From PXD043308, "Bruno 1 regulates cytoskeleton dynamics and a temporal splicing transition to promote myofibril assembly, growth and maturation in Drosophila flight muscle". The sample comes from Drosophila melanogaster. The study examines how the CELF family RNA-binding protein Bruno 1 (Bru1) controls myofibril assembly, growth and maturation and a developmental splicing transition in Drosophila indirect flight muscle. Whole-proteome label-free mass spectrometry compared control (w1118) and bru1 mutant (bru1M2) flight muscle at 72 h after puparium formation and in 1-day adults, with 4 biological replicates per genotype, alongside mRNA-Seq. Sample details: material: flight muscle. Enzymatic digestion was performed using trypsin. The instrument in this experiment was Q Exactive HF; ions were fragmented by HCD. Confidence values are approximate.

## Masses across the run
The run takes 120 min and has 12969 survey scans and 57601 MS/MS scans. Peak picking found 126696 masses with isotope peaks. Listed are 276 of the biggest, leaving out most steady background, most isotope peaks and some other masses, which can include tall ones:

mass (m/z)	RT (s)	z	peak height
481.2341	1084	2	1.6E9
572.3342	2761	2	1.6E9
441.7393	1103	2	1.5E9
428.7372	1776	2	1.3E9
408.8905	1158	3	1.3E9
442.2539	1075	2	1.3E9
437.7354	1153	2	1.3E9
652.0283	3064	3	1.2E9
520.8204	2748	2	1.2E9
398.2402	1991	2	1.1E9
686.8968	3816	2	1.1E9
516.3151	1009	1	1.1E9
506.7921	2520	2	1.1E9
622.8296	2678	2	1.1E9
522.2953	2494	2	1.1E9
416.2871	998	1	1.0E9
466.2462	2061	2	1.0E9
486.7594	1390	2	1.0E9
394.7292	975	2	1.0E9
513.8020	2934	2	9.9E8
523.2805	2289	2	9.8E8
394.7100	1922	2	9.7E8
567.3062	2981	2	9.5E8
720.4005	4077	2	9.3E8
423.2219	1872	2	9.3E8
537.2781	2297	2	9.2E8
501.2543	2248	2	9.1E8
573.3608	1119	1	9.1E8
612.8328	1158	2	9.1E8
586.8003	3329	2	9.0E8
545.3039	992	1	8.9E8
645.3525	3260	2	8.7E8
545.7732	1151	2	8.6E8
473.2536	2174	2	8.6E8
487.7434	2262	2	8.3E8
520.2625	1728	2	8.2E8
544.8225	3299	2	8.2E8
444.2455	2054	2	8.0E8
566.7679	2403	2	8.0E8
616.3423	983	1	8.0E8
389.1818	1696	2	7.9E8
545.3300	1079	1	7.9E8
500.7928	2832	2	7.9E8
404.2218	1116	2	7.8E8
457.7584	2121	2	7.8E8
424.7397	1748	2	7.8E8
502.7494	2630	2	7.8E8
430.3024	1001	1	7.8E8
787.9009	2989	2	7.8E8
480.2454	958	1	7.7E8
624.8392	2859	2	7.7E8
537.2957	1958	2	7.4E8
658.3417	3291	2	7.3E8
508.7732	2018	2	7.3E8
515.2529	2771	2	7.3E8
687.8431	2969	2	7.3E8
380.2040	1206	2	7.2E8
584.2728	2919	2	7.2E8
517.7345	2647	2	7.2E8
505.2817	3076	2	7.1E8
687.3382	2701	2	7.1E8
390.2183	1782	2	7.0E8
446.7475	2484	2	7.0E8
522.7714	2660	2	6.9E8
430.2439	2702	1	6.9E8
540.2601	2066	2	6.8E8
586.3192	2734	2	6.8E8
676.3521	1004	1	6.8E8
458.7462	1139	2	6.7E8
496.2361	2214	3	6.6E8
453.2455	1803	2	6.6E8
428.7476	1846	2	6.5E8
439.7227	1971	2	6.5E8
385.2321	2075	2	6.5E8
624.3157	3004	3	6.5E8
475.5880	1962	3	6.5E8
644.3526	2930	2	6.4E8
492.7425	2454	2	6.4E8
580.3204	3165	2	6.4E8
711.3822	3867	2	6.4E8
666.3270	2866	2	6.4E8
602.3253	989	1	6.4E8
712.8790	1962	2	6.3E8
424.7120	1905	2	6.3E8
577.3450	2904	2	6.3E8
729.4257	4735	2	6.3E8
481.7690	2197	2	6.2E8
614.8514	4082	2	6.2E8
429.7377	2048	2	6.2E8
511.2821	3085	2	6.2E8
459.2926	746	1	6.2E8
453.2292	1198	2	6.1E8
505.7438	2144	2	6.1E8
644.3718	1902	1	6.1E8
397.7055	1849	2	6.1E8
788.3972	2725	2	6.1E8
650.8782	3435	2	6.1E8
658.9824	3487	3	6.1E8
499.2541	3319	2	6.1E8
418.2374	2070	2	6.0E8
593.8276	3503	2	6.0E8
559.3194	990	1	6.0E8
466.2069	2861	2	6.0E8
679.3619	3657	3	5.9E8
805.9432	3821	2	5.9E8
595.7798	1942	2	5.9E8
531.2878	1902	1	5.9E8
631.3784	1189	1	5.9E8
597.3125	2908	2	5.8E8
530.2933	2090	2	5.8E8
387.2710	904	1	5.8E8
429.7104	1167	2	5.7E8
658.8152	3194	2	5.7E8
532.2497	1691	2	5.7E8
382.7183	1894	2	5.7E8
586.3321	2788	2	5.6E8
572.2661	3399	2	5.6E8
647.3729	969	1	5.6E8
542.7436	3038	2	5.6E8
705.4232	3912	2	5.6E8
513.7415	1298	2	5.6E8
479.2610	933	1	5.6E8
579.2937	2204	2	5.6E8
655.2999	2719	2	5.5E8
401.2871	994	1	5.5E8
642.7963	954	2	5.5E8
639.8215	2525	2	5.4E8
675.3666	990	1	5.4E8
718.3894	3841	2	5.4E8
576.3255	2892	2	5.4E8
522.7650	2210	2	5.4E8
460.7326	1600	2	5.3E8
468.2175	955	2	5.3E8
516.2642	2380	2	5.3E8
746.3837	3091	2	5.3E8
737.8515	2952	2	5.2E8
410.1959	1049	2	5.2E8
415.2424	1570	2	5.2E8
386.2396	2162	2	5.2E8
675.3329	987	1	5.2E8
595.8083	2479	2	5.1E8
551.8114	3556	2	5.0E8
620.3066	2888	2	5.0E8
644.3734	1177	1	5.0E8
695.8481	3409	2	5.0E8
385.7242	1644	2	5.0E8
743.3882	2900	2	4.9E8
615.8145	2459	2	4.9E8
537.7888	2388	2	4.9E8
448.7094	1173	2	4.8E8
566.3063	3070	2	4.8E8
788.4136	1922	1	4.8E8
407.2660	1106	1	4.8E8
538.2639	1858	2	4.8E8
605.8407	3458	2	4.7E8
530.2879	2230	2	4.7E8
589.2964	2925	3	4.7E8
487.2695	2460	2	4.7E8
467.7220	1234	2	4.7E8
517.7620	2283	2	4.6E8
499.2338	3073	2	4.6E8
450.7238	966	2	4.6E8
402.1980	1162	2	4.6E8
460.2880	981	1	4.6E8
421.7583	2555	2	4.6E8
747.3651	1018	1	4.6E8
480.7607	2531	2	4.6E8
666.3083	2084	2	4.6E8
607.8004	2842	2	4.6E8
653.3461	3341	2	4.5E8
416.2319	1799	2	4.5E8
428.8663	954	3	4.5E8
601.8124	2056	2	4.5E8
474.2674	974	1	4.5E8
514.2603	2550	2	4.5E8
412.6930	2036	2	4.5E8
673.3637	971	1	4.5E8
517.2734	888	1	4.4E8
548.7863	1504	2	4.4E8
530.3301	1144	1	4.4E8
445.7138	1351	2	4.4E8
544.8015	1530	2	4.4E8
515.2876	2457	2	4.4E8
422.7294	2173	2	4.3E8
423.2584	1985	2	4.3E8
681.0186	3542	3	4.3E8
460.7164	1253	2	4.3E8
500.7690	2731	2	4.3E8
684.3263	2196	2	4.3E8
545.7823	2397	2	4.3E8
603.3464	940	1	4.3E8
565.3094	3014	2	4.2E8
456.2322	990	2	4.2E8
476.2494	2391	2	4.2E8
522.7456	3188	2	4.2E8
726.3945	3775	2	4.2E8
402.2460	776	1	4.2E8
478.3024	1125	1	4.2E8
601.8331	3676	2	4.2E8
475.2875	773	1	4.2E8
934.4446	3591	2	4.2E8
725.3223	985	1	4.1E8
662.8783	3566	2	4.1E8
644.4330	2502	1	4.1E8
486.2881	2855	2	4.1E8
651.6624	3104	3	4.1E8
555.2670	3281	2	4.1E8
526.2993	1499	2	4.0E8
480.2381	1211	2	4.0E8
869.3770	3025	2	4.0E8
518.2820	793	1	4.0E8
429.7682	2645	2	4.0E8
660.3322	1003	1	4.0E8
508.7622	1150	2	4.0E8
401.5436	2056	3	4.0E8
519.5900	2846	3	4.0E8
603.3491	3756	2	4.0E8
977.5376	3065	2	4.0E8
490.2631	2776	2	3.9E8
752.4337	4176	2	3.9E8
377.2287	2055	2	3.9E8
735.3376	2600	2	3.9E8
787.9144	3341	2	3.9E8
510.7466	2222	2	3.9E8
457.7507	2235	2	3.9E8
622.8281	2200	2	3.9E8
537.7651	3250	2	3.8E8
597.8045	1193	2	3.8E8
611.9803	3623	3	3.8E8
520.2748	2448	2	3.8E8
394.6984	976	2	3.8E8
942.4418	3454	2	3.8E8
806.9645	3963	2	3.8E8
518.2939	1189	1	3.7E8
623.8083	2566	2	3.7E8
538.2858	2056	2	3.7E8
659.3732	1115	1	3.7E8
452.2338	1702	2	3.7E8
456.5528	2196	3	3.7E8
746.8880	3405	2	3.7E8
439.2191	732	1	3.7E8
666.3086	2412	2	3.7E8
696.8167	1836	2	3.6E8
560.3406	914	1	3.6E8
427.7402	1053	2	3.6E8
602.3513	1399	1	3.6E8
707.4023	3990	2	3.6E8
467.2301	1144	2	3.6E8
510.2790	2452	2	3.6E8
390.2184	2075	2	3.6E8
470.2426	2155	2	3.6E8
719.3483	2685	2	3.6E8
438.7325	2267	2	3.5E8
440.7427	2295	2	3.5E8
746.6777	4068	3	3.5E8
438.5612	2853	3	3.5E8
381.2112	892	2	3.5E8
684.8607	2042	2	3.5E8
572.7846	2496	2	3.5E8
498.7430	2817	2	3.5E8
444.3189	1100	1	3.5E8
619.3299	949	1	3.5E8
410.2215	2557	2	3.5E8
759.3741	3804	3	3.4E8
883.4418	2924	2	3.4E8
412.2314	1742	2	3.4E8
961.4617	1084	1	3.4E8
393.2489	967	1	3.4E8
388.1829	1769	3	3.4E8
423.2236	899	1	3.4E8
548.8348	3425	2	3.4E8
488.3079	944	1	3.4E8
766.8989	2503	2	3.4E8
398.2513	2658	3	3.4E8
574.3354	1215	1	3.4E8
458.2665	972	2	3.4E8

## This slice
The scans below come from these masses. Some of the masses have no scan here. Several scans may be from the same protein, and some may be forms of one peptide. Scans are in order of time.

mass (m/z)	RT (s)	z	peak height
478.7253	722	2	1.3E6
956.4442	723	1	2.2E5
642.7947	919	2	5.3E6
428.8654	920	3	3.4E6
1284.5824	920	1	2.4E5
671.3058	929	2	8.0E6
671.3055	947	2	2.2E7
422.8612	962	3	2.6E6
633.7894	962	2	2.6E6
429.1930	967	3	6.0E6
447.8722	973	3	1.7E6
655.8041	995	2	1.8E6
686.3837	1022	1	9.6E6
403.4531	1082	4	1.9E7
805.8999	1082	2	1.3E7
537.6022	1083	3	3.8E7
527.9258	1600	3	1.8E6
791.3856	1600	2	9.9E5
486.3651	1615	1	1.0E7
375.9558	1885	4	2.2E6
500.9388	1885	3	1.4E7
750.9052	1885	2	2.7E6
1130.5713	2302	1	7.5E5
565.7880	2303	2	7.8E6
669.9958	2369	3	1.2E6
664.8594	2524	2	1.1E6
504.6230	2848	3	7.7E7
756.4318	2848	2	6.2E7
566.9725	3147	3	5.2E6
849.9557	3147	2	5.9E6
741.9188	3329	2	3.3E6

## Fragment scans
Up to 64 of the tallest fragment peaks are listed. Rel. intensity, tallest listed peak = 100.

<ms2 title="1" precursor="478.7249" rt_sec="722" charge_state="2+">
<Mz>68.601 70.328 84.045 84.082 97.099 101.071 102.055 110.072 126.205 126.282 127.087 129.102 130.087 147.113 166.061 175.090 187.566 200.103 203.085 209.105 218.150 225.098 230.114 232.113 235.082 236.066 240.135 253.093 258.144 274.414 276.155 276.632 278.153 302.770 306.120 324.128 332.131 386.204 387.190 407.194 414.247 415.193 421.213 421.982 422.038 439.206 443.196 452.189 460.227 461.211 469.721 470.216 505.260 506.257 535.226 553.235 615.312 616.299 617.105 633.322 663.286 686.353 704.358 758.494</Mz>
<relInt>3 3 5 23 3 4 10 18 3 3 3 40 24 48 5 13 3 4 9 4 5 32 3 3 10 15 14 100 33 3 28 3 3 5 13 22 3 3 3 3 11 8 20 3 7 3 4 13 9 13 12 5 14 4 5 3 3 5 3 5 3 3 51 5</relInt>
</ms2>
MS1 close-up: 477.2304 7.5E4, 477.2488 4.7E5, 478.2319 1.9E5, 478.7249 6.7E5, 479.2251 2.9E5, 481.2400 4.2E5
Peptide: DHAQTQEK
Estimated probability: 99%
Assignments:
ion	m/z
b2	253.09
y6	704.36
y1	147.11
y1-H2O	129.10
y2-H2O	258.14
a2	225.10
y2	276.16
y1-NH3	130.09
K-NH3 immonium	84.08
b3	324.13
y7(2+)	421.21
H immonium	110.07
y4	505.26
b4	452.19
b3-H2O	306.12
p-H2O(2+)	469.72
b2-H2O	235.08
E immonium	102.06
E-H2O immonium	84.05
p-NH3(2+)	470.22
y5	633.32
b5-H2O	535.23
y5-NH3	616.30
Q immonium	101.07
internal AQ	200.10
internal HA	209.11
y3-H2O	386.20
internal QT	230.11
y6-H2O	686.35
b5	553.24
y5-H2O	615.31
b6-H2O	663.29
y3-NH3	387.19

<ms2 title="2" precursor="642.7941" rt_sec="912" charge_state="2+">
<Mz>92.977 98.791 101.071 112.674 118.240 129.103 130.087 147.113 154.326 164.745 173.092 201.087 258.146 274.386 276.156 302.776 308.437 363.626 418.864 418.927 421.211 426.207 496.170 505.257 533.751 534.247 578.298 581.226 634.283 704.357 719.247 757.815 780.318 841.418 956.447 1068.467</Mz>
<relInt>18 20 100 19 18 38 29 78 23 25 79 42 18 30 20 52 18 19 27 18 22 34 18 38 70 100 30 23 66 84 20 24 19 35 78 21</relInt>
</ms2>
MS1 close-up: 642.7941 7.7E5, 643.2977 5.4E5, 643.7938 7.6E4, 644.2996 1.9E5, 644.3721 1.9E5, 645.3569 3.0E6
Compared with scan 1, this peptide measures about 328.14 Da heavier. The peaks in common include scan 1's y1, y2, y4, y6 and y7(2+). Shifted by that mass: that scan's b2 to 581.23 (b5 here), b4 to 780.32 (b7 here).
Peptide: AEQDHAQTQEK
Estimated probability: 99%
Assignments:
ion	m/z
y9-NH3(2+)	534.25
Q immonium	101.07
y6	704.36
a2	173.09
y1	147.11
y8	956.45
y9-H2O(2+)	533.75
p-NH3(2+)	634.28
b2	201.09
y1-H2O	129.10
y4	505.26
y7	841.42
y1-NH3	130.09
b5	581.23
y7(2+)	421.21
y2	276.16
b7	780.32
y2-H2O	258.15

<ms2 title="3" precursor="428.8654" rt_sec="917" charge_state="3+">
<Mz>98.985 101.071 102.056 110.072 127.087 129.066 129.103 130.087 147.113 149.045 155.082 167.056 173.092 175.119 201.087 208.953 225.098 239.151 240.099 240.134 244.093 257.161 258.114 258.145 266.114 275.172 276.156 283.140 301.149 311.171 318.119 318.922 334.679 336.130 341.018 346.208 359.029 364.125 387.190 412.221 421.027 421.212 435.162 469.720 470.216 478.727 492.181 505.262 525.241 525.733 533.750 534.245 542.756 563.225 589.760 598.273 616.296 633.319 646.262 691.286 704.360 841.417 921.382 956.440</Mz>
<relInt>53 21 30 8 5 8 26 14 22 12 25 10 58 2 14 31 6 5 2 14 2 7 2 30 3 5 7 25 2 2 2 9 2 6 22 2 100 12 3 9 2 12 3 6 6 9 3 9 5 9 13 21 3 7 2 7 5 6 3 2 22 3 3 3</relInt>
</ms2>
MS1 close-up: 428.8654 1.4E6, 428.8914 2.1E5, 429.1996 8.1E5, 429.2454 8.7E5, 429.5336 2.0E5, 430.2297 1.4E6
Same neutral mass as scan 2, at another charge and at about the same time. Shared peaks include that scan's b2, y1, y2, y4, y6, y7, y7(2+) and y8.
Peptide: AEQDHAQTQEK
Estimated probability: 99%
Assignments:
ion	m/z
a2	173.09
y2-H2O	258.15
E immonium	102.06
y1-H2O	129.10
y6	704.36
y1	147.11
y9-NH3(2+)	534.25
Q immonium	101.07
b2	201.09
y1-NH3	130.09
y9-H2O(2+)	533.75
y7(2+)	421.21
y8(2+)	478.73
y4	505.26
H immonium	110.07
y10-H2O(2+)	598.27
y2	276.16
b5-H2O	563.23
y8-NH3(2+)	470.22
y8-H2O(2+)	469.72
y5	633.32
y5-NH3	616.30
y7	841.42
y8	956.44
y3-NH3	387.19
y9(2+)	542.76
a3	301.15

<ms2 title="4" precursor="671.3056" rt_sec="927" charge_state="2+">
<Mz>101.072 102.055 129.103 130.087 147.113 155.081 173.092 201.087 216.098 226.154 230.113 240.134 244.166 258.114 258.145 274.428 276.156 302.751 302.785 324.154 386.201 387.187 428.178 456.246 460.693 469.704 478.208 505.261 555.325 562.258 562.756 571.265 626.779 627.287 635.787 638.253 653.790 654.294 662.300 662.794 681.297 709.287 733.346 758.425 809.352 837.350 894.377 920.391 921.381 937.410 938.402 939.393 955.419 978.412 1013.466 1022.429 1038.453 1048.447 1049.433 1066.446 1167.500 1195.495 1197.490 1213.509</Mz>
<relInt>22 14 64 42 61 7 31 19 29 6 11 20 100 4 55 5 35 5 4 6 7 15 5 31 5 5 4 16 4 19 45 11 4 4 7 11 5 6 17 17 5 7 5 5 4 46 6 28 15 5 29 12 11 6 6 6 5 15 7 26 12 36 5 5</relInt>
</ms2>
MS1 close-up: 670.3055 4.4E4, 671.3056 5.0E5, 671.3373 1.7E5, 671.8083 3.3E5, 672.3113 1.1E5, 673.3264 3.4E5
Relative to scan 3, this peptide measures about 57.02 Da heavier. Shared peaks include that scan's b2, y1, y2 and y4. Moved by the same mass, divided by the ion's charge: that scan's y8 to 1013.47, y9(2+) to 571.27.
Peptide: AEQDH[Carbamidomethyl]AQTQEK
Estimated probability: 70%
Could also be: AEQD[Carbamidomethyl]HAQTQEK (5%)
These differ only in where the modification sits.
Assignments, taking the likeliest candidate:
ion	m/z
y1-H2O	129.10
y1	147.11
y2-H2O	258.15
b7	837.35
y9-NH3(2+)	562.76
y1-NH3	130.09
b10	1195.50
y2	276.16
a2	173.09
b8	938.40
b8-H2O	920.39
b9	1066.45
Q immonium	101.07
b2	201.09
y9-H2O(2+)	562.26
p-NH3(2+)	662.79
p-H2O(2+)	662.30
y4	505.26
y3-NH3	387.19
b9-H2O	1048.45
E immonium	102.06
a10	1167.50
y9(2+)	571.27
internal QT	230.11
b5	638.25
b9-NH3	1049.43
y3-H2O	386.20
b6	709.29
y10(2+)	635.79
y8	1013.47
b8(2+)	469.70
a6	681.30
b8-H2O(2+)	460.69
a7	809.35
y10-H2O(2+)	626.78

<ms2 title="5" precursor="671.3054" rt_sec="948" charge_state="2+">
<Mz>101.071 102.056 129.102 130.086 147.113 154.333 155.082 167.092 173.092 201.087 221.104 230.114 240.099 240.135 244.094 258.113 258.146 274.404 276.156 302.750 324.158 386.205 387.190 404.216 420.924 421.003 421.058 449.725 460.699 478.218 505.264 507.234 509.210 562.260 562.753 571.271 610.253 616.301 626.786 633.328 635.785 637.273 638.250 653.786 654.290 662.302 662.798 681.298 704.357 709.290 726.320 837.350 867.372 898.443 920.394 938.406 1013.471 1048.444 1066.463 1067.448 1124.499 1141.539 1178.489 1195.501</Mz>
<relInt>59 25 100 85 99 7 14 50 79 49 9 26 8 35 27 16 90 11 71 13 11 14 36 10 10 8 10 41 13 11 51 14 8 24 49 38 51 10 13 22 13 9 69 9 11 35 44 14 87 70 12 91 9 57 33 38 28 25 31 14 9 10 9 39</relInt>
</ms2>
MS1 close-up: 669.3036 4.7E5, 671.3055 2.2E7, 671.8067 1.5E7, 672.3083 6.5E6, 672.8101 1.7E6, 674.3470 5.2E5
Against scan 3, the neutral mass is about 57.02 Da heavier. Shared peaks include that scan's b2, y1, y2, y4, y5 and y6. Shifted by that mass, divided by the ion's charge: that scan's y7 to 898.44, y7(2+) to 449.73, y8 to 1013.47, y8(2+) to 507.23, y9(2+) to 571.27.
Peptide: AEQDH[Carbamidomethyl]AQTQEK
Estimated probability: 75%
Assignments:
ion	m/z
y1-H2O	129.10
y1	147.11
b7	837.35
y2-H2O	258.15
y6	704.36
y1-NH3	130.09
a2	173.09
y2	276.16
b6	709.29
b5	638.25
Q immonium	101.07
y7	898.44
y4	505.26
y9-NH3(2+)	562.75
b2	201.09
p-NH3(2+)	662.80
y7(2+)	449.73
b10	1195.50
y9(2+)	571.27
b8	938.41
y3-NH3	387.19
p-H2O(2+)	662.30
b8-H2O	920.39
b9	1066.46
y8	1013.47
internal QD	244.09
internal QT	230.11
b9-H2O	1048.44
E immonium	102.06
y9-H2O(2+)	562.26
y5	633.33
y3-H2O	386.21
y8(2+)	507.23
a6	681.30
y10-H2O(2+)	626.79
b8-H2O(2+)	460.70
y10(2+)	635.79
y3	404.22
y9	1141.54
y5-NH3	616.30
b10-NH3	1178.49
y9-NH3	1124.50
internal QDH[Carbamidomethyl]A	509.21

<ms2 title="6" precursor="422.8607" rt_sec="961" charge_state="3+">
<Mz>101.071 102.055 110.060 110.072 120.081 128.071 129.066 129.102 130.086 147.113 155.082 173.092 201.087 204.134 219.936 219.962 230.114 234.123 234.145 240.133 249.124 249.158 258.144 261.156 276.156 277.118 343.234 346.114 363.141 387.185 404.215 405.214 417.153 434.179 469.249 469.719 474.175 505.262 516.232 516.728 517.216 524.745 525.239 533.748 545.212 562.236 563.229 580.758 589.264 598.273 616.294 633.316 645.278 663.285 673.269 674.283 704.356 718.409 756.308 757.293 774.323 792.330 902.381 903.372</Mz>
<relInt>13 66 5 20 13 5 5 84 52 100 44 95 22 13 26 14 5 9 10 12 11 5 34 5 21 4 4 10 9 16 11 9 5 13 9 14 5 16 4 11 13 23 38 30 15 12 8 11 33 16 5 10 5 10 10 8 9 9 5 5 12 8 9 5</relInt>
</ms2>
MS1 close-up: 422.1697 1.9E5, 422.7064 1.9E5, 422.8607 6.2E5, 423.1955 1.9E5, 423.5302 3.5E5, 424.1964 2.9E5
Compared with scan 2, this peptide measures about 18.01 Da lighter. Shared peaks include scan 2's b2, y1, y2, y4 and y6.
Peptide: AEQD[Dehydrated]HAQTQEK
Estimated probability: 85%
Assignments:
ion	m/z
y1	147.11
a2	173.09
y1-H2O	129.10
E immonium	102.06
y1-NH3	130.09
y9-NH3(2+)	525.24
y2-H2O	258.14
y10-H2O(2+)	589.26
y9(2+)	533.75
y9-H2O(2+)	524.75
b2	201.09
y2	276.16
H immonium	110.07
y3-NH3	387.19
y10(2+)	598.27
y4	505.26
b5-H2O	545.21
y8(2+)	469.72
Q immonium	101.07
internal QD[Dehydrated]HA	434.18
y3	404.22
y5	633.32
y6	704.36
internal QD[Dehydrated]H	363.14
b5	563.23
y5-NH3	616.29
internal QT	230.11

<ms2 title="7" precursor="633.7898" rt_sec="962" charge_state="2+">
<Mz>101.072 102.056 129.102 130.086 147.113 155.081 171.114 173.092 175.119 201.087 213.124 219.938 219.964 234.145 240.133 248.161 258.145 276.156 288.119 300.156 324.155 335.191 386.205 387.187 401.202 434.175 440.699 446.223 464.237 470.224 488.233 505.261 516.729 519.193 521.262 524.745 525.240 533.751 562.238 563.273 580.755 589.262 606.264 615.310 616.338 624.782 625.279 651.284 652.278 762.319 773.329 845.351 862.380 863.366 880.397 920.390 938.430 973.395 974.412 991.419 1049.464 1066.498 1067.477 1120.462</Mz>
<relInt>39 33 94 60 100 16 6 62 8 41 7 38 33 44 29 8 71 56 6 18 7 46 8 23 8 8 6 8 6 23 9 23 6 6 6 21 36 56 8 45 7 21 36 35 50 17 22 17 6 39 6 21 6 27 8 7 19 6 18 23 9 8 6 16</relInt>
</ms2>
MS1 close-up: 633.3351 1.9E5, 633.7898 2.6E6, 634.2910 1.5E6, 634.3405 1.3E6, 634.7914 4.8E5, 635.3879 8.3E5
Same neutral mass as scan 6, in a different charge state and at about the same time. The peaks in common include that scan's b2, y1, y2, y4 and y9(2+).
Peptide: AEQD[Dehydrated]HAQTQEK
Estimated probability: 75%
Assignments:
ion	m/z
y1	147.11
y1-H2O	129.10
y2-H2O	258.15
a2	173.09
y1-NH3	130.09
y2	276.16
y9(2+)	533.75
b2	201.09
b7	762.32
Q immonium	101.07
y9-NH3(2+)	525.24
y5-H2O	615.31
E immonium	102.06
b8	863.37
b9	991.42
y3-NH3	387.19
y4	505.26
p-NH3(2+)	625.28
y9-H2O(2+)	524.75
y10-H2O(2+)	589.26
b8-H2O	845.35
y8	938.43
b9-NH3	974.41
p-H2O(2+)	624.78
b10	1120.46
y9-NH3	1049.46
y4-NH3	488.23
y9	1066.50
y3-H2O	386.21

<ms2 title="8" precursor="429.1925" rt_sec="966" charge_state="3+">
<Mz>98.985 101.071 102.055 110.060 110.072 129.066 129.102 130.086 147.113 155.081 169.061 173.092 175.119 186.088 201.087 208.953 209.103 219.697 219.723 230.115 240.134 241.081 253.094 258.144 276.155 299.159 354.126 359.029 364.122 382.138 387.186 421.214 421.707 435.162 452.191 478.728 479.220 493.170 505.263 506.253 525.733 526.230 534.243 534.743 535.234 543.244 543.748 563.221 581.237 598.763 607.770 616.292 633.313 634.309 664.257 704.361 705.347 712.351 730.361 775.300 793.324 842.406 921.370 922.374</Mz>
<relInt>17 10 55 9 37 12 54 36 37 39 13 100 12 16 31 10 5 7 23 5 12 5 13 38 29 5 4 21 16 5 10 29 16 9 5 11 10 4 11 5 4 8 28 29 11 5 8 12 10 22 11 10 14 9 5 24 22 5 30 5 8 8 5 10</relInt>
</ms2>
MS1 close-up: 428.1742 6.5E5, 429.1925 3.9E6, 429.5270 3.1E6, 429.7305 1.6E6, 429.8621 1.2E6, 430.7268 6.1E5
Against scan 3, this peptide measures about 0.98 Da heavier. The peaks in common include scan 3's b2, y1, y2 and y4. Shifted by that mass, divided by the ion's charge: scan 3's y5 to 634.31, y6 to 705.35, y7 to 842.41, y7(2+) to 421.71, y8(2+) to 479.22.
Peptide: AEQDHAQ[Deamidated]TQEK
Estimated probability: 70%
Could also be: AEQDHAQTQ[Deamidated]EK (30%)
These differ only in where the modification sits.
Assignments, taking the likeliest candidate:
ion	m/z
a2	173.09
E immonium	102.06
y1-H2O	129.10
y2-H2O	258.14
y1	147.11
H immonium	110.07
y1-NH3	130.09
b2	201.09
y9-NH3(2+)	534.74
y2	276.16
y9-H2O(2+)	534.24
y6	705.35
y10-H2O(2+)	598.76
y7(2+)	421.71
internal DH	253.09
b5-H2O	563.22
y4	505.26
y10(2+)	607.77
y8(2+)	479.22
b5	581.24
y3-NH3	387.19
y5-H2O	616.29
Q immonium	101.07
y5	634.31
y7	842.41
y9(2+)	543.24
internal HA	209.10
internal QDHA	452.19
internal TQ	230.12

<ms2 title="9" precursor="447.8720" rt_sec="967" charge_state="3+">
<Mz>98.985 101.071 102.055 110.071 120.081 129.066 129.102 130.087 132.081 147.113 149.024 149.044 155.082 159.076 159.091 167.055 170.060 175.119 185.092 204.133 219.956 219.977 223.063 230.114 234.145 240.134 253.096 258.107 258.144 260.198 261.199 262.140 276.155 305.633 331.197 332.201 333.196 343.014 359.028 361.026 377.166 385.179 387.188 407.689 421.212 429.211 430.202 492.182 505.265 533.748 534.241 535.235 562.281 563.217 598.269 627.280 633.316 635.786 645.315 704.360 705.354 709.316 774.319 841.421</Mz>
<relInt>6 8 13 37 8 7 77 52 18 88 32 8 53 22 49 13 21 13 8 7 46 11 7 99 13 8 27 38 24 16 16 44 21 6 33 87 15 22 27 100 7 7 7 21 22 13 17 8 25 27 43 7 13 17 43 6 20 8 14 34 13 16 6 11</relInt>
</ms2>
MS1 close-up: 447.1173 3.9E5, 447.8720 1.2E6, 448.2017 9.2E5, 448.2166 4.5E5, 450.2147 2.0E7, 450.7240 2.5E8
Relative to scan 3, the neutral mass is about 57.02 Da heavier. Recurring here: that scan's y1, y2, y4, y5, y6, y7 and y7(2+). Moved by the same mass: that scan's b2 to 258.11.
Peptide: AE[Carbamidomethyl]QDHAQTQEK
Estimated probability: 65%
Could also be: [Carbamidomethyl]-AEQDHAQTQEK (20%)
These differ only in where the modification sits.
Assignments, taking the likeliest candidate:
ion	m/z
a2	230.11
y1	147.11
y1-H2O	129.10
y1-NH3	130.09
y9-NH3(2+)	534.24
b2	258.11
H immonium	110.07
y6	704.36
y9-H2O(2+)	533.75
y4	505.27
y2-H2O	258.14
y7(2+)	421.21
y2	276.16
y5	633.32
E immonium	102.06
internal AQTQ	429.21
y7	841.42
Q immonium	101.07
y10(2+)	635.79
y3-NH3	387.19
y10-NH3(2+)	627.28

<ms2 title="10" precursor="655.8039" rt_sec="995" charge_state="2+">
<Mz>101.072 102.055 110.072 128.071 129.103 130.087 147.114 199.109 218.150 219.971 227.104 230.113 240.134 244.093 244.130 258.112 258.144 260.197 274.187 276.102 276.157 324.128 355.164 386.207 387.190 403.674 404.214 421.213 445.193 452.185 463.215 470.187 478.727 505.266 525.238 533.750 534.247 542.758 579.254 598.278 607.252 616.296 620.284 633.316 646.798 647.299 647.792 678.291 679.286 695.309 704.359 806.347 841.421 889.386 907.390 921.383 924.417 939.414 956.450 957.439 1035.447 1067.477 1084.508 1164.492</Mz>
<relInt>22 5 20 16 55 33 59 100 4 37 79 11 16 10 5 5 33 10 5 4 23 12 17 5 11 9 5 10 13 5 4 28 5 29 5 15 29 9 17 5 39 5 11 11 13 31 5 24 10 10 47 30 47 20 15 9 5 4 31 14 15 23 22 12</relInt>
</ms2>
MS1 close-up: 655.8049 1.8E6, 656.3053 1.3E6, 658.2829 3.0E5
Compared with scan 3, the neutral mass is about 26.02 Da heavier. The peaks in common include that scan's y4, y5, y6, y7, y7(2+), y8, y8(2+) and y9(2+). Shifted by that mass: scan 3's b2 to 227.10.
Peptide: [Delta:H(2)C(2)]-AEQDHAQTQEK
Estimated probability: 80%
Assignments:
ion	m/z
a2	199.11
b2	227.10
y1	147.11
y1-H2O	129.10
y6	704.36
y7	841.42
b5	607.25
y2-H2O	258.14
y1-NH3	130.09
p-NH3(2+)	647.30
y8	956.45
b7	806.35
y4	505.27
y9-NH3(2+)	534.25
b4	470.19
b6	678.29
y2	276.16
y9-NH3	1067.48
y9	1084.51
Q immonium	101.07
b8-H2O	889.39
H immonium	110.07
a5	579.25
b3	355.16
b8	907.39
b9	1035.45
y9-H2O(2+)	533.75
b8-H2O(2+)	445.19
p-H2O(2+)	646.80
b10	1164.49
y5	633.32
y3-NH3	387.19
internal QT	230.11
internal QD	244.09
y7(2+)	421.21
y9(2+)	542.76
b7(2+)	403.67
y5-NH3	616.30
y3-H2O	386.21
E immonium	102.06
y10-H2O(2+)	598.28
b4-H2O	452.19
y3	404.21
internal EQ	258.11
y8(2+)	478.73
y8-NH3	939.41

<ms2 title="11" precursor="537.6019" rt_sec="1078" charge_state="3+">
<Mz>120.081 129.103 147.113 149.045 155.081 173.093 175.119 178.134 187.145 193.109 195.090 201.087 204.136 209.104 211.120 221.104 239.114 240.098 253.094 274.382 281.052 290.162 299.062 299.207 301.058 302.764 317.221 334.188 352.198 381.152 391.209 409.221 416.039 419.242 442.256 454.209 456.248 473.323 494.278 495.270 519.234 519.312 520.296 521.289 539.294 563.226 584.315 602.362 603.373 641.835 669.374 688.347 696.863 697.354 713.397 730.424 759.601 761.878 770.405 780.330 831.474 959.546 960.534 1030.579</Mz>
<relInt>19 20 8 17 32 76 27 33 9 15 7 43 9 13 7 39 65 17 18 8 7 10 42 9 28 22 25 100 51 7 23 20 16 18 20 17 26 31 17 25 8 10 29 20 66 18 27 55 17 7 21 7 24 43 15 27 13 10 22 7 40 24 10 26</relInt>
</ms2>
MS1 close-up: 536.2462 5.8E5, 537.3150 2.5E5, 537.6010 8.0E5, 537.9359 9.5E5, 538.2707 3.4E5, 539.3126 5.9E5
Against scan 3, this peptide measures about 326.21 Da heavier. Shared peaks include scan 3's b2. Moved by the same mass: scan 3's y1 to 473.32 (y3 here), y2 to 602.36 (y4 here), y4 to 831.47 (y6 here), y5 to 959.55 (y7 here), y6 to 1030.58 (y8 here).
Peptide: AEQDHAQTQEK[Carbamidomethyl]LR
Estimated probability: 75%
Assignments:
ion	m/z
a2	173.09
y4	602.36
y11-NH3(2+)	697.35
b2	201.09
y6	831.47
y3	473.32
y1	175.12
y5	730.42
y9(2+)	584.32
y8	1030.58
y11-H2O(2+)	696.86
y7	959.55
b5-H2O	563.23
y5-NH3	713.40
y12-NH3(2+)	761.88
y10(2+)	641.84
internal QDH	381.15
b7	780.33

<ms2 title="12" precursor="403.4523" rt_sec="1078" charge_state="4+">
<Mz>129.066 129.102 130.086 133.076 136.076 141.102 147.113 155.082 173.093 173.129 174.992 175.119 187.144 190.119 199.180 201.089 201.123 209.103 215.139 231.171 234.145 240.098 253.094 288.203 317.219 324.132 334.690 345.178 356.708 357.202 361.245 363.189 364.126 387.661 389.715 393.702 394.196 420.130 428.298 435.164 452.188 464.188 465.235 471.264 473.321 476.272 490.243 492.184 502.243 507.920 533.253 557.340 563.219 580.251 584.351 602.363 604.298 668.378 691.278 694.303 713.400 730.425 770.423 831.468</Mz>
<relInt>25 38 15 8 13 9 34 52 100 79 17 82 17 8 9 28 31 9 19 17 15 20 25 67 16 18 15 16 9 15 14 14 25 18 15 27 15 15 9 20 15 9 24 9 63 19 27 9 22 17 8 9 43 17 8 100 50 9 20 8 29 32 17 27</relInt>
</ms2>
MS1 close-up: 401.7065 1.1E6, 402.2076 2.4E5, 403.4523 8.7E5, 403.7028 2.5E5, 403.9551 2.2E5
Compared with scan 3, the neutral mass is about 326.21 Da heavier. Shared peaks include scan 3's b2. Shifted by that mass: scan 3's y1 to 473.32 (y3 here), y2 to 602.36 (y4 here), y4 to 831.47 (y6 here).
Peptide: AEQDHAQTQEK[Carbamidomethyl]LR
Estimated probability: 75%
Assignments:
ion	m/z
y4	602.36
a2	173.09
y1	175.12
y2	288.20
y3	473.32
b5-H2O	563.22
y5	730.43
y5-NH3	713.40
b2	201.09
y6	831.47
internal DHA	324.13
internal QDHA	452.19
y5-NH3(2+)	357.20
y5-H2O(2+)	356.71
y7-H2O(2+)	471.26
y4-H2O	584.35

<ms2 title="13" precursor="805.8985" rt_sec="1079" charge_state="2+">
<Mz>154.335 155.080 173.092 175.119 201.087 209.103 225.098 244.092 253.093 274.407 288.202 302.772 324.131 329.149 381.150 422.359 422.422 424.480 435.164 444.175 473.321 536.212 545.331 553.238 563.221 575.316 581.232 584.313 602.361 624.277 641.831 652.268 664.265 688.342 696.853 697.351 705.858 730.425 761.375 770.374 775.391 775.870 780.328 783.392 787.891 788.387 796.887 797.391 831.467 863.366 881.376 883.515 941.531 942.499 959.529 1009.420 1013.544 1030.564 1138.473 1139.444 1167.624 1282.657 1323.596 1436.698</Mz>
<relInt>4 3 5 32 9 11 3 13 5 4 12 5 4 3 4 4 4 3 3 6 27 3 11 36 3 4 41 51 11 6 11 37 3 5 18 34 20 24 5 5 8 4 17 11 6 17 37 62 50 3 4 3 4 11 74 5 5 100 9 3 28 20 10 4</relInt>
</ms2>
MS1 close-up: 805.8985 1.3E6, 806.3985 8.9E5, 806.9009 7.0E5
Relative to scan 3, the neutral mass is about 326.21 Da heavier. Shared peaks include scan 3's b2. Moved by the same mass: that scan's y1 to 473.32 (y3 here), y2 to 602.36 (y4 here), y4 to 831.47 (y6 here), y5 to 959.53 (y7 here), y6 to 1030.56 (y8 here).
Peptide: AEQDHAQTQEK[Carbamidomethyl]LR
Estimated probability: 90%
Assignments:
ion	m/z
y8	1030.56
y7	959.53
p-NH3(2+)	797.39
y9(2+)	584.31
y6	831.47
b5	581.23
p-H2O(2+)	796.89
b6	652.27
a5	553.24
y11-NH3(2+)	697.35
y1	175.12
y9	1167.62
y3	473.32
y5	730.43
y10	1282.66
y11(2+)	705.86
y11-H2O(2+)	696.85
b7	780.33
internal QD	244.09
y2	288.20
y7-NH3	942.50
y10(2+)	641.83
y4	602.36
internal HA	209.10
b11	1323.60
b10	1138.47
b2	201.09
a6	624.28
b4	444.18
internal DH	253.09
y12(2+)	770.37
y8-NH3	1013.54
y12-H2O(2+)	761.38
b9	1009.42
a2	173.09
b12	1436.70
internal DHA	324.13
b8	881.38
y9-H2O(2+)	575.32
y7-H2O	941.53
internal QDH	381.15
b3	329.15
internal DH-CO	225.10
b8-H2O	863.37
b5-H2O	563.22

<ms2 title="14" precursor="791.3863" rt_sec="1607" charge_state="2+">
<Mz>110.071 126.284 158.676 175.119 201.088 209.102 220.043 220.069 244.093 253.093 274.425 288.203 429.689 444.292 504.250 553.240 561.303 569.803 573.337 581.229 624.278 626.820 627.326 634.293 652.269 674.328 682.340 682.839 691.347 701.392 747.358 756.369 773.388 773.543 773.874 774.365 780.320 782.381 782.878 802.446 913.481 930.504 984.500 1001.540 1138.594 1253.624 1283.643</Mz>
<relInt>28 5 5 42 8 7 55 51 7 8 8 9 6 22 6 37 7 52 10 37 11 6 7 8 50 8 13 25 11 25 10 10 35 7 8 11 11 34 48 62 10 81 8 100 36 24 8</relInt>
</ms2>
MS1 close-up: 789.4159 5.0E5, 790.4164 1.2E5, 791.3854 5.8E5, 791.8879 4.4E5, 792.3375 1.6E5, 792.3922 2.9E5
Against scan 13, the neutral mass is about 29.02 Da lighter. Shared peaks include scan 13's b2, b5, b6, b7, y1 and y2. Shifted by that mass: that scan's y3 to 444.29, y4 to 573.34, y5 to 701.39, y6 to 802.45, y7 to 930.50.
Peptide: AEQDHAQTQEK[Formyl]LR
Estimated probability: 90%
Assignments:
ion	m/z
y8	1001.54
y7	930.50
y6	802.45
y9(2+)	569.80
b6	652.27
p-NH3(2+)	782.88
y1	175.12
a5	553.24
b5	581.23
y9	1138.59
p-H2O(2+)	782.38
H immonium	110.07
y11-NH3(2+)	682.84
y5	701.39
y10	1253.62
y3	444.29
y11-H2O(2+)	682.34
b7	780.32
a6	624.28
y11(2+)	691.35
y7-NH3	913.48
y4	573.34
y12-NH3(2+)	747.36
y2	288.20
internal DH	253.09
b2	201.09
y8-NH3	984.50
internal QD	244.09
internal HA	209.10

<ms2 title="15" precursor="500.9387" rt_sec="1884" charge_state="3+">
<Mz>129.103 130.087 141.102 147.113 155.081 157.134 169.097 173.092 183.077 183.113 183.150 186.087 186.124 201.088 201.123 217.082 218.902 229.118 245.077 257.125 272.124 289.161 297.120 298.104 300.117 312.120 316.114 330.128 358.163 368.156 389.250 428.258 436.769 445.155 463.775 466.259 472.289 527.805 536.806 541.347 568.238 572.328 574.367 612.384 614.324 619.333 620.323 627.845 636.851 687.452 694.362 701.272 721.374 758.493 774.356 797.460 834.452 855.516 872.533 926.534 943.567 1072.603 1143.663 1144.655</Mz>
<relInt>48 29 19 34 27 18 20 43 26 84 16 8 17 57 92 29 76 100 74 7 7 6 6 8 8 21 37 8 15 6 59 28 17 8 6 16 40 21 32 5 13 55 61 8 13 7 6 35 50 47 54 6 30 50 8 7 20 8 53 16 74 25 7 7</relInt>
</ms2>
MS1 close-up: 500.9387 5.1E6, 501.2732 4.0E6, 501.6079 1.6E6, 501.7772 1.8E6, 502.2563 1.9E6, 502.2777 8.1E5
Peptide: LDEAEANALK[Carbamidomethyl]GGKK
Estimated probability: 70%
Assignments:
ion	m/z
b2	229.12
a2	201.12
internal DE	245.08
y9	943.57
y5	574.37
y4	389.25
internal EA	201.09
y11(2+)	572.33
y13(2+)	694.36
y8	872.53
y12(2+)	636.85
y7	758.49
y1-H2O	129.10
y6	687.45
internal EA-CO	173.09
y9(2+)	472.29
internal DEA	316.11
y12-H2O(2+)	627.85
y1	147.11
y10(2+)	536.81
internal DE-CO	217.08
y1-NH3	130.09
y8-NH3(2+)	428.26
internal EA-H2O	183.08
y10	1072.60
y10-H2O(2+)	527.81
internal EAE-H2O	312.12
internal GK	186.12
y8(2+)	436.77
y9-NH3	926.53
b3	358.16
internal DEAE	445.16
internal AN	186.09
internal EAE	330.13
internal DEA-H2O	298.10
internal AEA	272.12
internal ANA	257.13
y9-NH3(2+)	463.78

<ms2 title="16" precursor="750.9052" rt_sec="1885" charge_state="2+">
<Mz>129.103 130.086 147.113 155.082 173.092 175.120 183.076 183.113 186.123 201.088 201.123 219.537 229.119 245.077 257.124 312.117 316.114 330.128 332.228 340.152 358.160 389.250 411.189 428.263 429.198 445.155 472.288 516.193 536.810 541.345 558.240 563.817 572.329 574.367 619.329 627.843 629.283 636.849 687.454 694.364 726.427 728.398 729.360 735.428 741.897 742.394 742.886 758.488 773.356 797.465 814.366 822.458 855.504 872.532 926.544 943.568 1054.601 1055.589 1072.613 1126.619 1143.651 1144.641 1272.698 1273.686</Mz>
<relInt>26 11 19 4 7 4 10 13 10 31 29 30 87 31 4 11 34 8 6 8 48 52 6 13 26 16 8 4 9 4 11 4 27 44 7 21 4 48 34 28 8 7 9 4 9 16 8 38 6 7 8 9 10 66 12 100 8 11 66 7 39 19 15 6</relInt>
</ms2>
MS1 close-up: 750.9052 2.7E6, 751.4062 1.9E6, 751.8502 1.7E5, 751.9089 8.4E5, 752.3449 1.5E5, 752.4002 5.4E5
Peptide: LDEAEANALK[Carbamidomethyl]GGKK
Estimated probability: 70%
Assignments:
ion	m/z
y9	943.57
b2	229.12
y8	872.53
y10	1072.61
y4	389.25
b3	358.16
y12(2+)	636.85
y5	574.37
y11	1143.65
y7	758.49
internal DEA	316.11
y6	687.45
internal DE	245.08
internal EA	201.09
a2	201.12
y13(2+)	694.36
y11(2+)	572.33
b4	429.20
y1-H2O	129.10
y12-H2O(2+)	627.84
y1	147.11
internal DEAE	445.16
p-NH3(2+)	742.39
y12	1272.70
internal K[Carbamidomethyl]GGK	428.26
y9-NH3	926.54
b5	558.24
y1-NH3	130.09
internal EAE-H2O	312.12
y10-NH3	1055.59
internal EA-H2O	183.08
y8-NH3	855.50
internal GK	186.12
p-H2O(2+)	741.90
y10(2+)	536.81
y9(2+)	472.29
b8	814.37
y10-H2O	1054.60
b3-H2O	340.15
internal EAE	330.13
y11-NH3	1126.62
internal EA-CO	173.09
y3	332.23
b4-H2O	411.19
y11-NH3(2+)	563.82
internal ANA	257.12
b6	629.28

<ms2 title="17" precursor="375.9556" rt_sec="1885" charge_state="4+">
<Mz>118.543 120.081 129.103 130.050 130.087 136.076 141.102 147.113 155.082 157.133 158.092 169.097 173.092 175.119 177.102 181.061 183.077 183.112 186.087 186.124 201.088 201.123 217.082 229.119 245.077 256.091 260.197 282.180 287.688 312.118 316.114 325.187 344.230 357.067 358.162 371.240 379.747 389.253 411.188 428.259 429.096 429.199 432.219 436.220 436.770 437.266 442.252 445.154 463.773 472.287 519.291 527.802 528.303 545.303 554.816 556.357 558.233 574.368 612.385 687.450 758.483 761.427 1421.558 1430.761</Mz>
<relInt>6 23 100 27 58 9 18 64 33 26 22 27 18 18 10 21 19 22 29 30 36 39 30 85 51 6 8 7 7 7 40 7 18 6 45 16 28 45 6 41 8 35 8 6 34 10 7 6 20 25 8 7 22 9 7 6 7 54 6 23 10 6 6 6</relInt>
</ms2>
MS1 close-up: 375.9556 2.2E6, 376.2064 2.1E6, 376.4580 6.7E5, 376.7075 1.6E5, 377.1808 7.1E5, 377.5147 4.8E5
Peptide: LDEAEANALK[Carbamidomethyl]GGKK
Estimated probability: 70%
Assignments:
ion	m/z
y1-H2O	129.10
b2	229.12
y1	147.11
y1-NH3	130.09
y5	574.37
internal DE	245.08
y4	389.25
b3	358.16
y8-NH3(2+)	428.26
internal DEA	316.11
a2	201.12
internal EA	201.09
b4	429.20
y8(2+)	436.77
internal DE-CO	217.08
internal GK	186.12
internal AN	186.09
y7(2+)	379.75
y9(2+)	472.29
y6	687.45
internal AN-CO	158.09
y9-NH3(2+)	463.77
internal EA-H2O	183.08
y6(2+)	344.23
internal EA-CO	173.09
y4-H2O	371.24
y7	758.48
y10-H2O(2+)	527.80
y5(2+)	287.69
internal DEAE	445.15
b4-H2O	411.19

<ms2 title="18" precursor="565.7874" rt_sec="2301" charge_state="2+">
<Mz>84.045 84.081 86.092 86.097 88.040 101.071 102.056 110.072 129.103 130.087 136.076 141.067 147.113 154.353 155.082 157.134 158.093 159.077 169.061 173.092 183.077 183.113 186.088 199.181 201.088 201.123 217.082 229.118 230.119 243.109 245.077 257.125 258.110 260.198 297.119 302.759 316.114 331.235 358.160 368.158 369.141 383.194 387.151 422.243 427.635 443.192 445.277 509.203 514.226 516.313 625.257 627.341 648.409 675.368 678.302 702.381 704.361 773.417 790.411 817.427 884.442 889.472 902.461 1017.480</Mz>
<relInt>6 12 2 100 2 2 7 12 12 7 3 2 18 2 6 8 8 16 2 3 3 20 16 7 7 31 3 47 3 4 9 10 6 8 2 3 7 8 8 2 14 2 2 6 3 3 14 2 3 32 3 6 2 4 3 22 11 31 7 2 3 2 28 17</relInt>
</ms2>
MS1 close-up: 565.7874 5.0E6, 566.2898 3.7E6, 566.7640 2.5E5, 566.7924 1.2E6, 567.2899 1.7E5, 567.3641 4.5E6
Peptide: LDEAE[Carbamidomethyl]ANALK
Estimated probability: 90%
Assignments:
ion	m/z
L/I immonium	86.10
b2	229.12
y5	516.31
a2	201.12
y7	773.42
y8	902.46
y6	702.38
y1	147.11
y9	1017.48
internal AN	186.09
y4	445.28
internal EAE[Carbamidomethyl]-H2O	369.14
K-NH3 immonium	84.08
y1-H2O	129.10
internal ANA	257.13
internal DE	245.08
y3	331.24
internal AN-CO	158.09
b3	358.16
y2	260.20
internal DEA	316.11
internal EA	201.09
y1-NH3	130.09
E immonium	102.06
E-H2O immonium	84.05
internal AE[Carbamidomethyl]	258.11
y8-H2O	884.44
internal AE[Carbamidomethyl]AN	443.19
internal EA-H2O	183.08
internal EA-CO	173.09
internal DE-CO	217.08
internal EAE[Carbamidomethyl]	387.15
D immonium	88.04

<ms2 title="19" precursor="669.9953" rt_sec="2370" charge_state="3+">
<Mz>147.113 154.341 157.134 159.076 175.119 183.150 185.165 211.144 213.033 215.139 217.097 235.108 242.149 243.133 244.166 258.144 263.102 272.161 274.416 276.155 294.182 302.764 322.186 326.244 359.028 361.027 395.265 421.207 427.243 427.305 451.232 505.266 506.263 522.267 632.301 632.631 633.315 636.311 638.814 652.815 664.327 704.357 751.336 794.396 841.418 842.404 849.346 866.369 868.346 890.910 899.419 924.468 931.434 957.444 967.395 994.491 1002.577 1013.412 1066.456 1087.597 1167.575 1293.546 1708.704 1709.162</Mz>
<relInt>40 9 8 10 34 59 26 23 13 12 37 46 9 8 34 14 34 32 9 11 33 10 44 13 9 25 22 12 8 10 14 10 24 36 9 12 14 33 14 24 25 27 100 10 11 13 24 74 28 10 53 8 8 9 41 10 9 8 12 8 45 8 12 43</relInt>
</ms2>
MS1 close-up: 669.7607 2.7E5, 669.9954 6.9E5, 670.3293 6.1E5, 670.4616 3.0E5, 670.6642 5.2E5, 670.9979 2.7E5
Relative to scan 3, the neutral mass is about 723.39 Da heavier. Shared peaks include scan 3's y1, y2, y4, y5, y6, y7 and y7(2+). Shifted by that mass: that scan's b2 to 924.47 (b8 here).
Peptide: [Delta:H(2)C(2)]-LADELRAEQDHAQTQEK
Estimated probability: 75%
Assignments:
ion	m/z
a2	183.15
y15(2+)	899.42
b10	1167.58
y1	147.11
y6	704.36
p-NH3(3+)	664.33
b11(2+)	652.82
b2	211.14
y2-H2O	258.14
y5	633.32
y7(2+)	421.21
y7	841.42
y2	276.16
y15-NH3(2+)	890.91
y4	505.27
b16(2+)	931.43
b8	924.47

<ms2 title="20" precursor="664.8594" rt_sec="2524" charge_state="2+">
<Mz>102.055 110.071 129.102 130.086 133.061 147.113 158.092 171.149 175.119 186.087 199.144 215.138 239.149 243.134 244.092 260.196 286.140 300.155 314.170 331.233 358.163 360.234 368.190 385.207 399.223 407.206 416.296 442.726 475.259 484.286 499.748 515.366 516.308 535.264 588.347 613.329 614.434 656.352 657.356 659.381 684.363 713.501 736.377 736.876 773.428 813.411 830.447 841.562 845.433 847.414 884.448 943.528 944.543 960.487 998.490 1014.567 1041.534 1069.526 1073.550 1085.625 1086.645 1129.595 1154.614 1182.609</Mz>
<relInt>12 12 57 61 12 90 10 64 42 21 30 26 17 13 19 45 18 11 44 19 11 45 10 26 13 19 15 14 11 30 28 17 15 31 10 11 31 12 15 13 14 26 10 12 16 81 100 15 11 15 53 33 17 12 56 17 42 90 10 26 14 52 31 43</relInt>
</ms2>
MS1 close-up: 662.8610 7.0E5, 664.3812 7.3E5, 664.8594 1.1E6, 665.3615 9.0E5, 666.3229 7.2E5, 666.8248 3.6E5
Against scan 18, the neutral mass is about 198.14 Da heavier. Shared peaks include scan 18's y1, y2, y3 and y5.
Peptide: VRLDEAEANALK
Estimated probability: 99%
Assignments:
ion	m/z
b10	1069.53
y1	147.11
b7	813.41
y1-NH3	130.09
y1-H2O	129.10
b9	998.49
b8	884.45
y2	260.20
b11	1182.61
a10	1041.53
b10(2+)	535.26
a11	1154.61
b4	484.29
b9(2+)	499.75
internal AN	186.09
y3	331.23
b7(2+)	407.21
b2-NH3	239.15
y5	516.31
b6	684.36
b8(2+)	442.73
E immonium	102.06
p-NH3(2+)	656.35
b5	613.33
y8	845.43
internal LDE	358.16
internal AN-CO	158.09
y10	1073.55

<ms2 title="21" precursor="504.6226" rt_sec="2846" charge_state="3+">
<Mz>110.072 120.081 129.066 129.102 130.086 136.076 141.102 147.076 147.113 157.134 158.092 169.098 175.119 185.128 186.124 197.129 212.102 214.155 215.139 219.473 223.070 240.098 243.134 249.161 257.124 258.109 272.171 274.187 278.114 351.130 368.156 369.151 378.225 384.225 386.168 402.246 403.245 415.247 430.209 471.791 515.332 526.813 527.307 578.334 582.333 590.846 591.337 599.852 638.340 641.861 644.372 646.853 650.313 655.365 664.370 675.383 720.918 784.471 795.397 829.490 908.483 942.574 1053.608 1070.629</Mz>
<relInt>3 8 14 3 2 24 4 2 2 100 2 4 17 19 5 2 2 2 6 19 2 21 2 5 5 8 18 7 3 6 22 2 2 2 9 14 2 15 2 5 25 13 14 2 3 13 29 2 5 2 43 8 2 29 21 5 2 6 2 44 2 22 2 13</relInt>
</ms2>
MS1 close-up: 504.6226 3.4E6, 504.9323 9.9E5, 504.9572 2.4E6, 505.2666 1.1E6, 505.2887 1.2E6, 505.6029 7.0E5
Peptide: ALEQQIK[Carbamidomethyl]ELQVR
Estimated probability: 90%
Assignments:
ion	m/z
a2	157.13
y6	829.49
y5	644.37
y10-H2O(2+)	655.37
y9-NH3(2+)	591.34
y4	515.33
y7	942.57
internal EQQ-H2O	368.16
y10(2+)	664.37
internal EQ-H2O	240.10
b2	185.13
y1	175.12
y6(2+)	415.25
y8-NH3(2+)	527.31
y3	402.25
y8	1070.63
y8-H2O(2+)	526.81
y9-H2O(2+)	590.85
internal EQQ	386.17
internal EQ	258.11
y2	274.19
internal LE-CO	215.14
internal QQ	257.12
y7(2+)	471.79
y8-NH3	1053.61
y9(2+)	599.85
y11(2+)	720.92
y1-NH3	158.09
internal LE	243.13

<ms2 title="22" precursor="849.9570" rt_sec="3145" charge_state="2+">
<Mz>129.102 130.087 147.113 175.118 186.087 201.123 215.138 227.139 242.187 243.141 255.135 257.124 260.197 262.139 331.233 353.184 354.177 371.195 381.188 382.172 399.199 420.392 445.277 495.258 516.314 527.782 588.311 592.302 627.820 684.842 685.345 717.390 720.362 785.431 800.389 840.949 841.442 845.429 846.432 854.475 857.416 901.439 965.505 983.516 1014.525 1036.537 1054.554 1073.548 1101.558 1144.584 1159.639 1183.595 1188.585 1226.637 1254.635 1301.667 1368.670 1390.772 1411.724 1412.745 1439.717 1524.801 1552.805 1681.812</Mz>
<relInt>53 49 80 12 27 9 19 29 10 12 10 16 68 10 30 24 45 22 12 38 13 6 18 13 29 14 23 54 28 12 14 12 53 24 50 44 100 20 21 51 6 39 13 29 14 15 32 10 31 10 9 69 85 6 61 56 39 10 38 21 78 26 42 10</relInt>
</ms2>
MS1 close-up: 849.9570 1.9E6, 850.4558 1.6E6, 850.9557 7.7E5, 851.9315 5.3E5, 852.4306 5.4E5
Relative to scan 20, this peptide measures about 370.20 Da heavier. The peaks in common include that scan's y1, y2, y3, y5, y8 and y10. Shifted by that mass, divided by the ion's charge: that scan's b4 to 854.48 (b7 here), b5 to 983.52 (b8 here), b6 to 1054.55 (b9 here), b7 to 1183.60 (b10 here), b7(2+) to 592.30 (b10(2+) here).
Peptide: ELQVRLDEAEANALK
Estimated probability: 99%
Assignments:
ion	m/z
p-NH3(2+)	841.44
y1	147.11
b13	1439.72
b10	1183.60
y2	260.20
b11	1254.64
b10(2+)	592.30
b13(2+)	720.36
y1-H2O	129.10
b7	854.48
y1-NH3	130.09
p-H2O(2+)	840.95
b14	1552.81
b12	1368.67
a13	1411.72
b9	1054.55
y3	331.23
b8	983.52
y5	516.31
b11(2+)	627.82
a14	1524.80
y14(2+)	785.43
b3-H2O	353.18
b3	371.20
y8+i	846.43
y8	845.43
a2	215.14
y4	445.28
internal ANA	257.12
b9-H2O	1036.54
b12(2+)+i	685.35
b9(2+)	527.78
b8-H2O	965.51
b12(2+)	684.84
y2-H2O	242.19
y10	1073.55
a11	1226.64
Probably mixed in: QGGGVISSITPDENLGR/2 at m/z 850.44, with y1 175.12, b2 186.09, b5 399.20, y5 588.31, y7 800.39, y8 901.44, y9 1014.53, y10 1101.56, y11 1188.59, y12 1301.67

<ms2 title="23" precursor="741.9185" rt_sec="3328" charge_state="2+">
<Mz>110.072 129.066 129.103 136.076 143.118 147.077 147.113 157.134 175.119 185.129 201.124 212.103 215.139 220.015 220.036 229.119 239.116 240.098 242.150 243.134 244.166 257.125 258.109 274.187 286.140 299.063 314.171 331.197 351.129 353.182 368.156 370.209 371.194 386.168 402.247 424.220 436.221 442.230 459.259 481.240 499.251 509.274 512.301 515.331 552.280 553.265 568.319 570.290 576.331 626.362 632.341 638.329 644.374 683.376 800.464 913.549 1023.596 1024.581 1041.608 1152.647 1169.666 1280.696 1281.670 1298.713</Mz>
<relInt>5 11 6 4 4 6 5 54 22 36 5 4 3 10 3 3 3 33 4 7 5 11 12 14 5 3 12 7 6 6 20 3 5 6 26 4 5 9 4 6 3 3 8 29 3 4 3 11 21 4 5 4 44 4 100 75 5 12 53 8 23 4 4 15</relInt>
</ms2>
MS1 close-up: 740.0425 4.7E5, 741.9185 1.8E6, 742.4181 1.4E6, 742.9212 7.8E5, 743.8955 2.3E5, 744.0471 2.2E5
Compared with scan 21, the neutral mass is about 29.02 Da lighter. Shared peaks include that scan's b2, y1, y2, y3, y4 and y5. Shifted by that mass: scan 21's y6 to 800.46, y7 to 913.55, y8 to 1041.61.
Peptide: ALEQQIK[Formyl]ELQVR
Estimated probability: 90%
Assignments:
ion	m/z
y6	800.46
y7	913.55
a2	157.13
y8	1041.61
y5	644.37
b2	185.13
internal EQ-H2O	240.10
y4	515.33
y3	402.25
y9	1169.67
y1	175.12
y9-H2O(2+)	576.33
internal EQQ-H2O	368.16
y10	1298.71
y2	274.19
y8-NH3	1024.58
internal EQ	258.11
b3	314.17
b5	570.29
internal QQ	257.13
b4	442.23
y9-NH3	1152.65
y8-H2O(2+)	512.30
internal LE	243.13
internal LEQ-H2O	353.18
internal EQQ	386.17
y8-H2O	1023.60
internal LEQ	371.19
internal K[Formyl]E	286.14
b4-H2O	424.22
y10-H2O	1280.70
internal QI	242.15
b5-NH3	553.27
b6	683.38
y5-H2O	626.36
internal LEQQ	499.25
internal LE-CO	215.14
b5-H2O	552.28
internal QQI	370.21

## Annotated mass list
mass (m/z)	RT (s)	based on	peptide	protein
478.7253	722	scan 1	DHAQTQEK	Mhc
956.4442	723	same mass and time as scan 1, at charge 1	DHAQTQEK	Mhc
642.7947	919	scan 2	AEQDHAQTQEK	Mhc
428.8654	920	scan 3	AEQDHAQTQEK	Mhc
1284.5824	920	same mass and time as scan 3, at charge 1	AEQDHAQTQEK	Mhc
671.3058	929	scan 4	AEQDH[Carbamidomethyl]AQTQEK (uncertain)	Mhc, if the peptide is right
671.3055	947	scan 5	AEQDH[Carbamidomethyl]AQTQEK (uncertain)	Mhc, if the peptide is right
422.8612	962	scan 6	AEQD[Dehydrated]HAQTQEK	Mhc
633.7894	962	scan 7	AEQD[Dehydrated]HAQTQEK (uncertain)	Mhc, if the peptide is right
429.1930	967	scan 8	AEQDHAQ[Deamidated]TQEK (site uncertain)	Mhc
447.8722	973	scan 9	AE[Carbamidomethyl]QDHAQTQEK (site uncertain)	Mhc
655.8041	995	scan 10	[Delta:H(2)C(2)]-AEQDHAQTQEK (uncertain)	Mhc, if the peptide is right
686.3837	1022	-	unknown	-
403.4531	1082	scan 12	AEQDHAQTQEK[Carbamidomethyl]LR (uncertain)	Mhc, if the peptide is right
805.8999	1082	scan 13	AEQDHAQTQEK[Carbamidomethyl]LR	Mhc
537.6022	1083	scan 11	AEQDHAQTQEK[Carbamidomethyl]LR (uncertain)	Mhc, if the peptide is right
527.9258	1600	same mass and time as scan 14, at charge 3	AEQDHAQTQEK[Formyl]LR	Mhc
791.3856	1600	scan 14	AEQDHAQTQEK[Formyl]LR	Mhc
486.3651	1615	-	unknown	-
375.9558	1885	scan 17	LDEAEANALK[Carbamidomethyl]GGKK (uncertain)	Mhc, if the peptide is right
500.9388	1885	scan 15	LDEAEANALK[Carbamidomethyl]GGKK (uncertain)	Mhc, if the peptide is right
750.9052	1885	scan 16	LDEAEANALK[Carbamidomethyl]GGKK (uncertain)	Mhc, if the peptide is right
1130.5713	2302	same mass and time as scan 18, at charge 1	LDEAE[Carbamidomethyl]ANALK	Mhc
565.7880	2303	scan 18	LDEAE[Carbamidomethyl]ANALK	Mhc
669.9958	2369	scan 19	[Delta:H(2)C(2)]-LADELRAEQDHAQTQEK (uncertain)	Mhc, if the peptide is right
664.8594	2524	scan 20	VRLDEAEANALK	Mhc
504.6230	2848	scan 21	ALEQQIK[Carbamidomethyl]ELQVR	Mhc
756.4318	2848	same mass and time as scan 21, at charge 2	ALEQQIK[Carbamidomethyl]ELQVR	Mhc
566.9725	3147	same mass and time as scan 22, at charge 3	ELQVRLDEAEANALK	Mhc
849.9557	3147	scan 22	ELQVRLDEAEANALK	Mhc
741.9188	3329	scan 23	ALEQQIK[Formyl]ELQVR	Mhc

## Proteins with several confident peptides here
- Scans 1, 2, 3, 6, 8, 9, 13, 14, 18, 20, 21, 22 and 23: 7 peptides of Myosin heavy chain, muscle (Mhc, P05661). These scans cover residues 1770-1782 and 1784-1805 of its 1962 residues. Scans 4, 5, 7, 10, 11, 12, 15, 16, 17 and 19 may belong here too.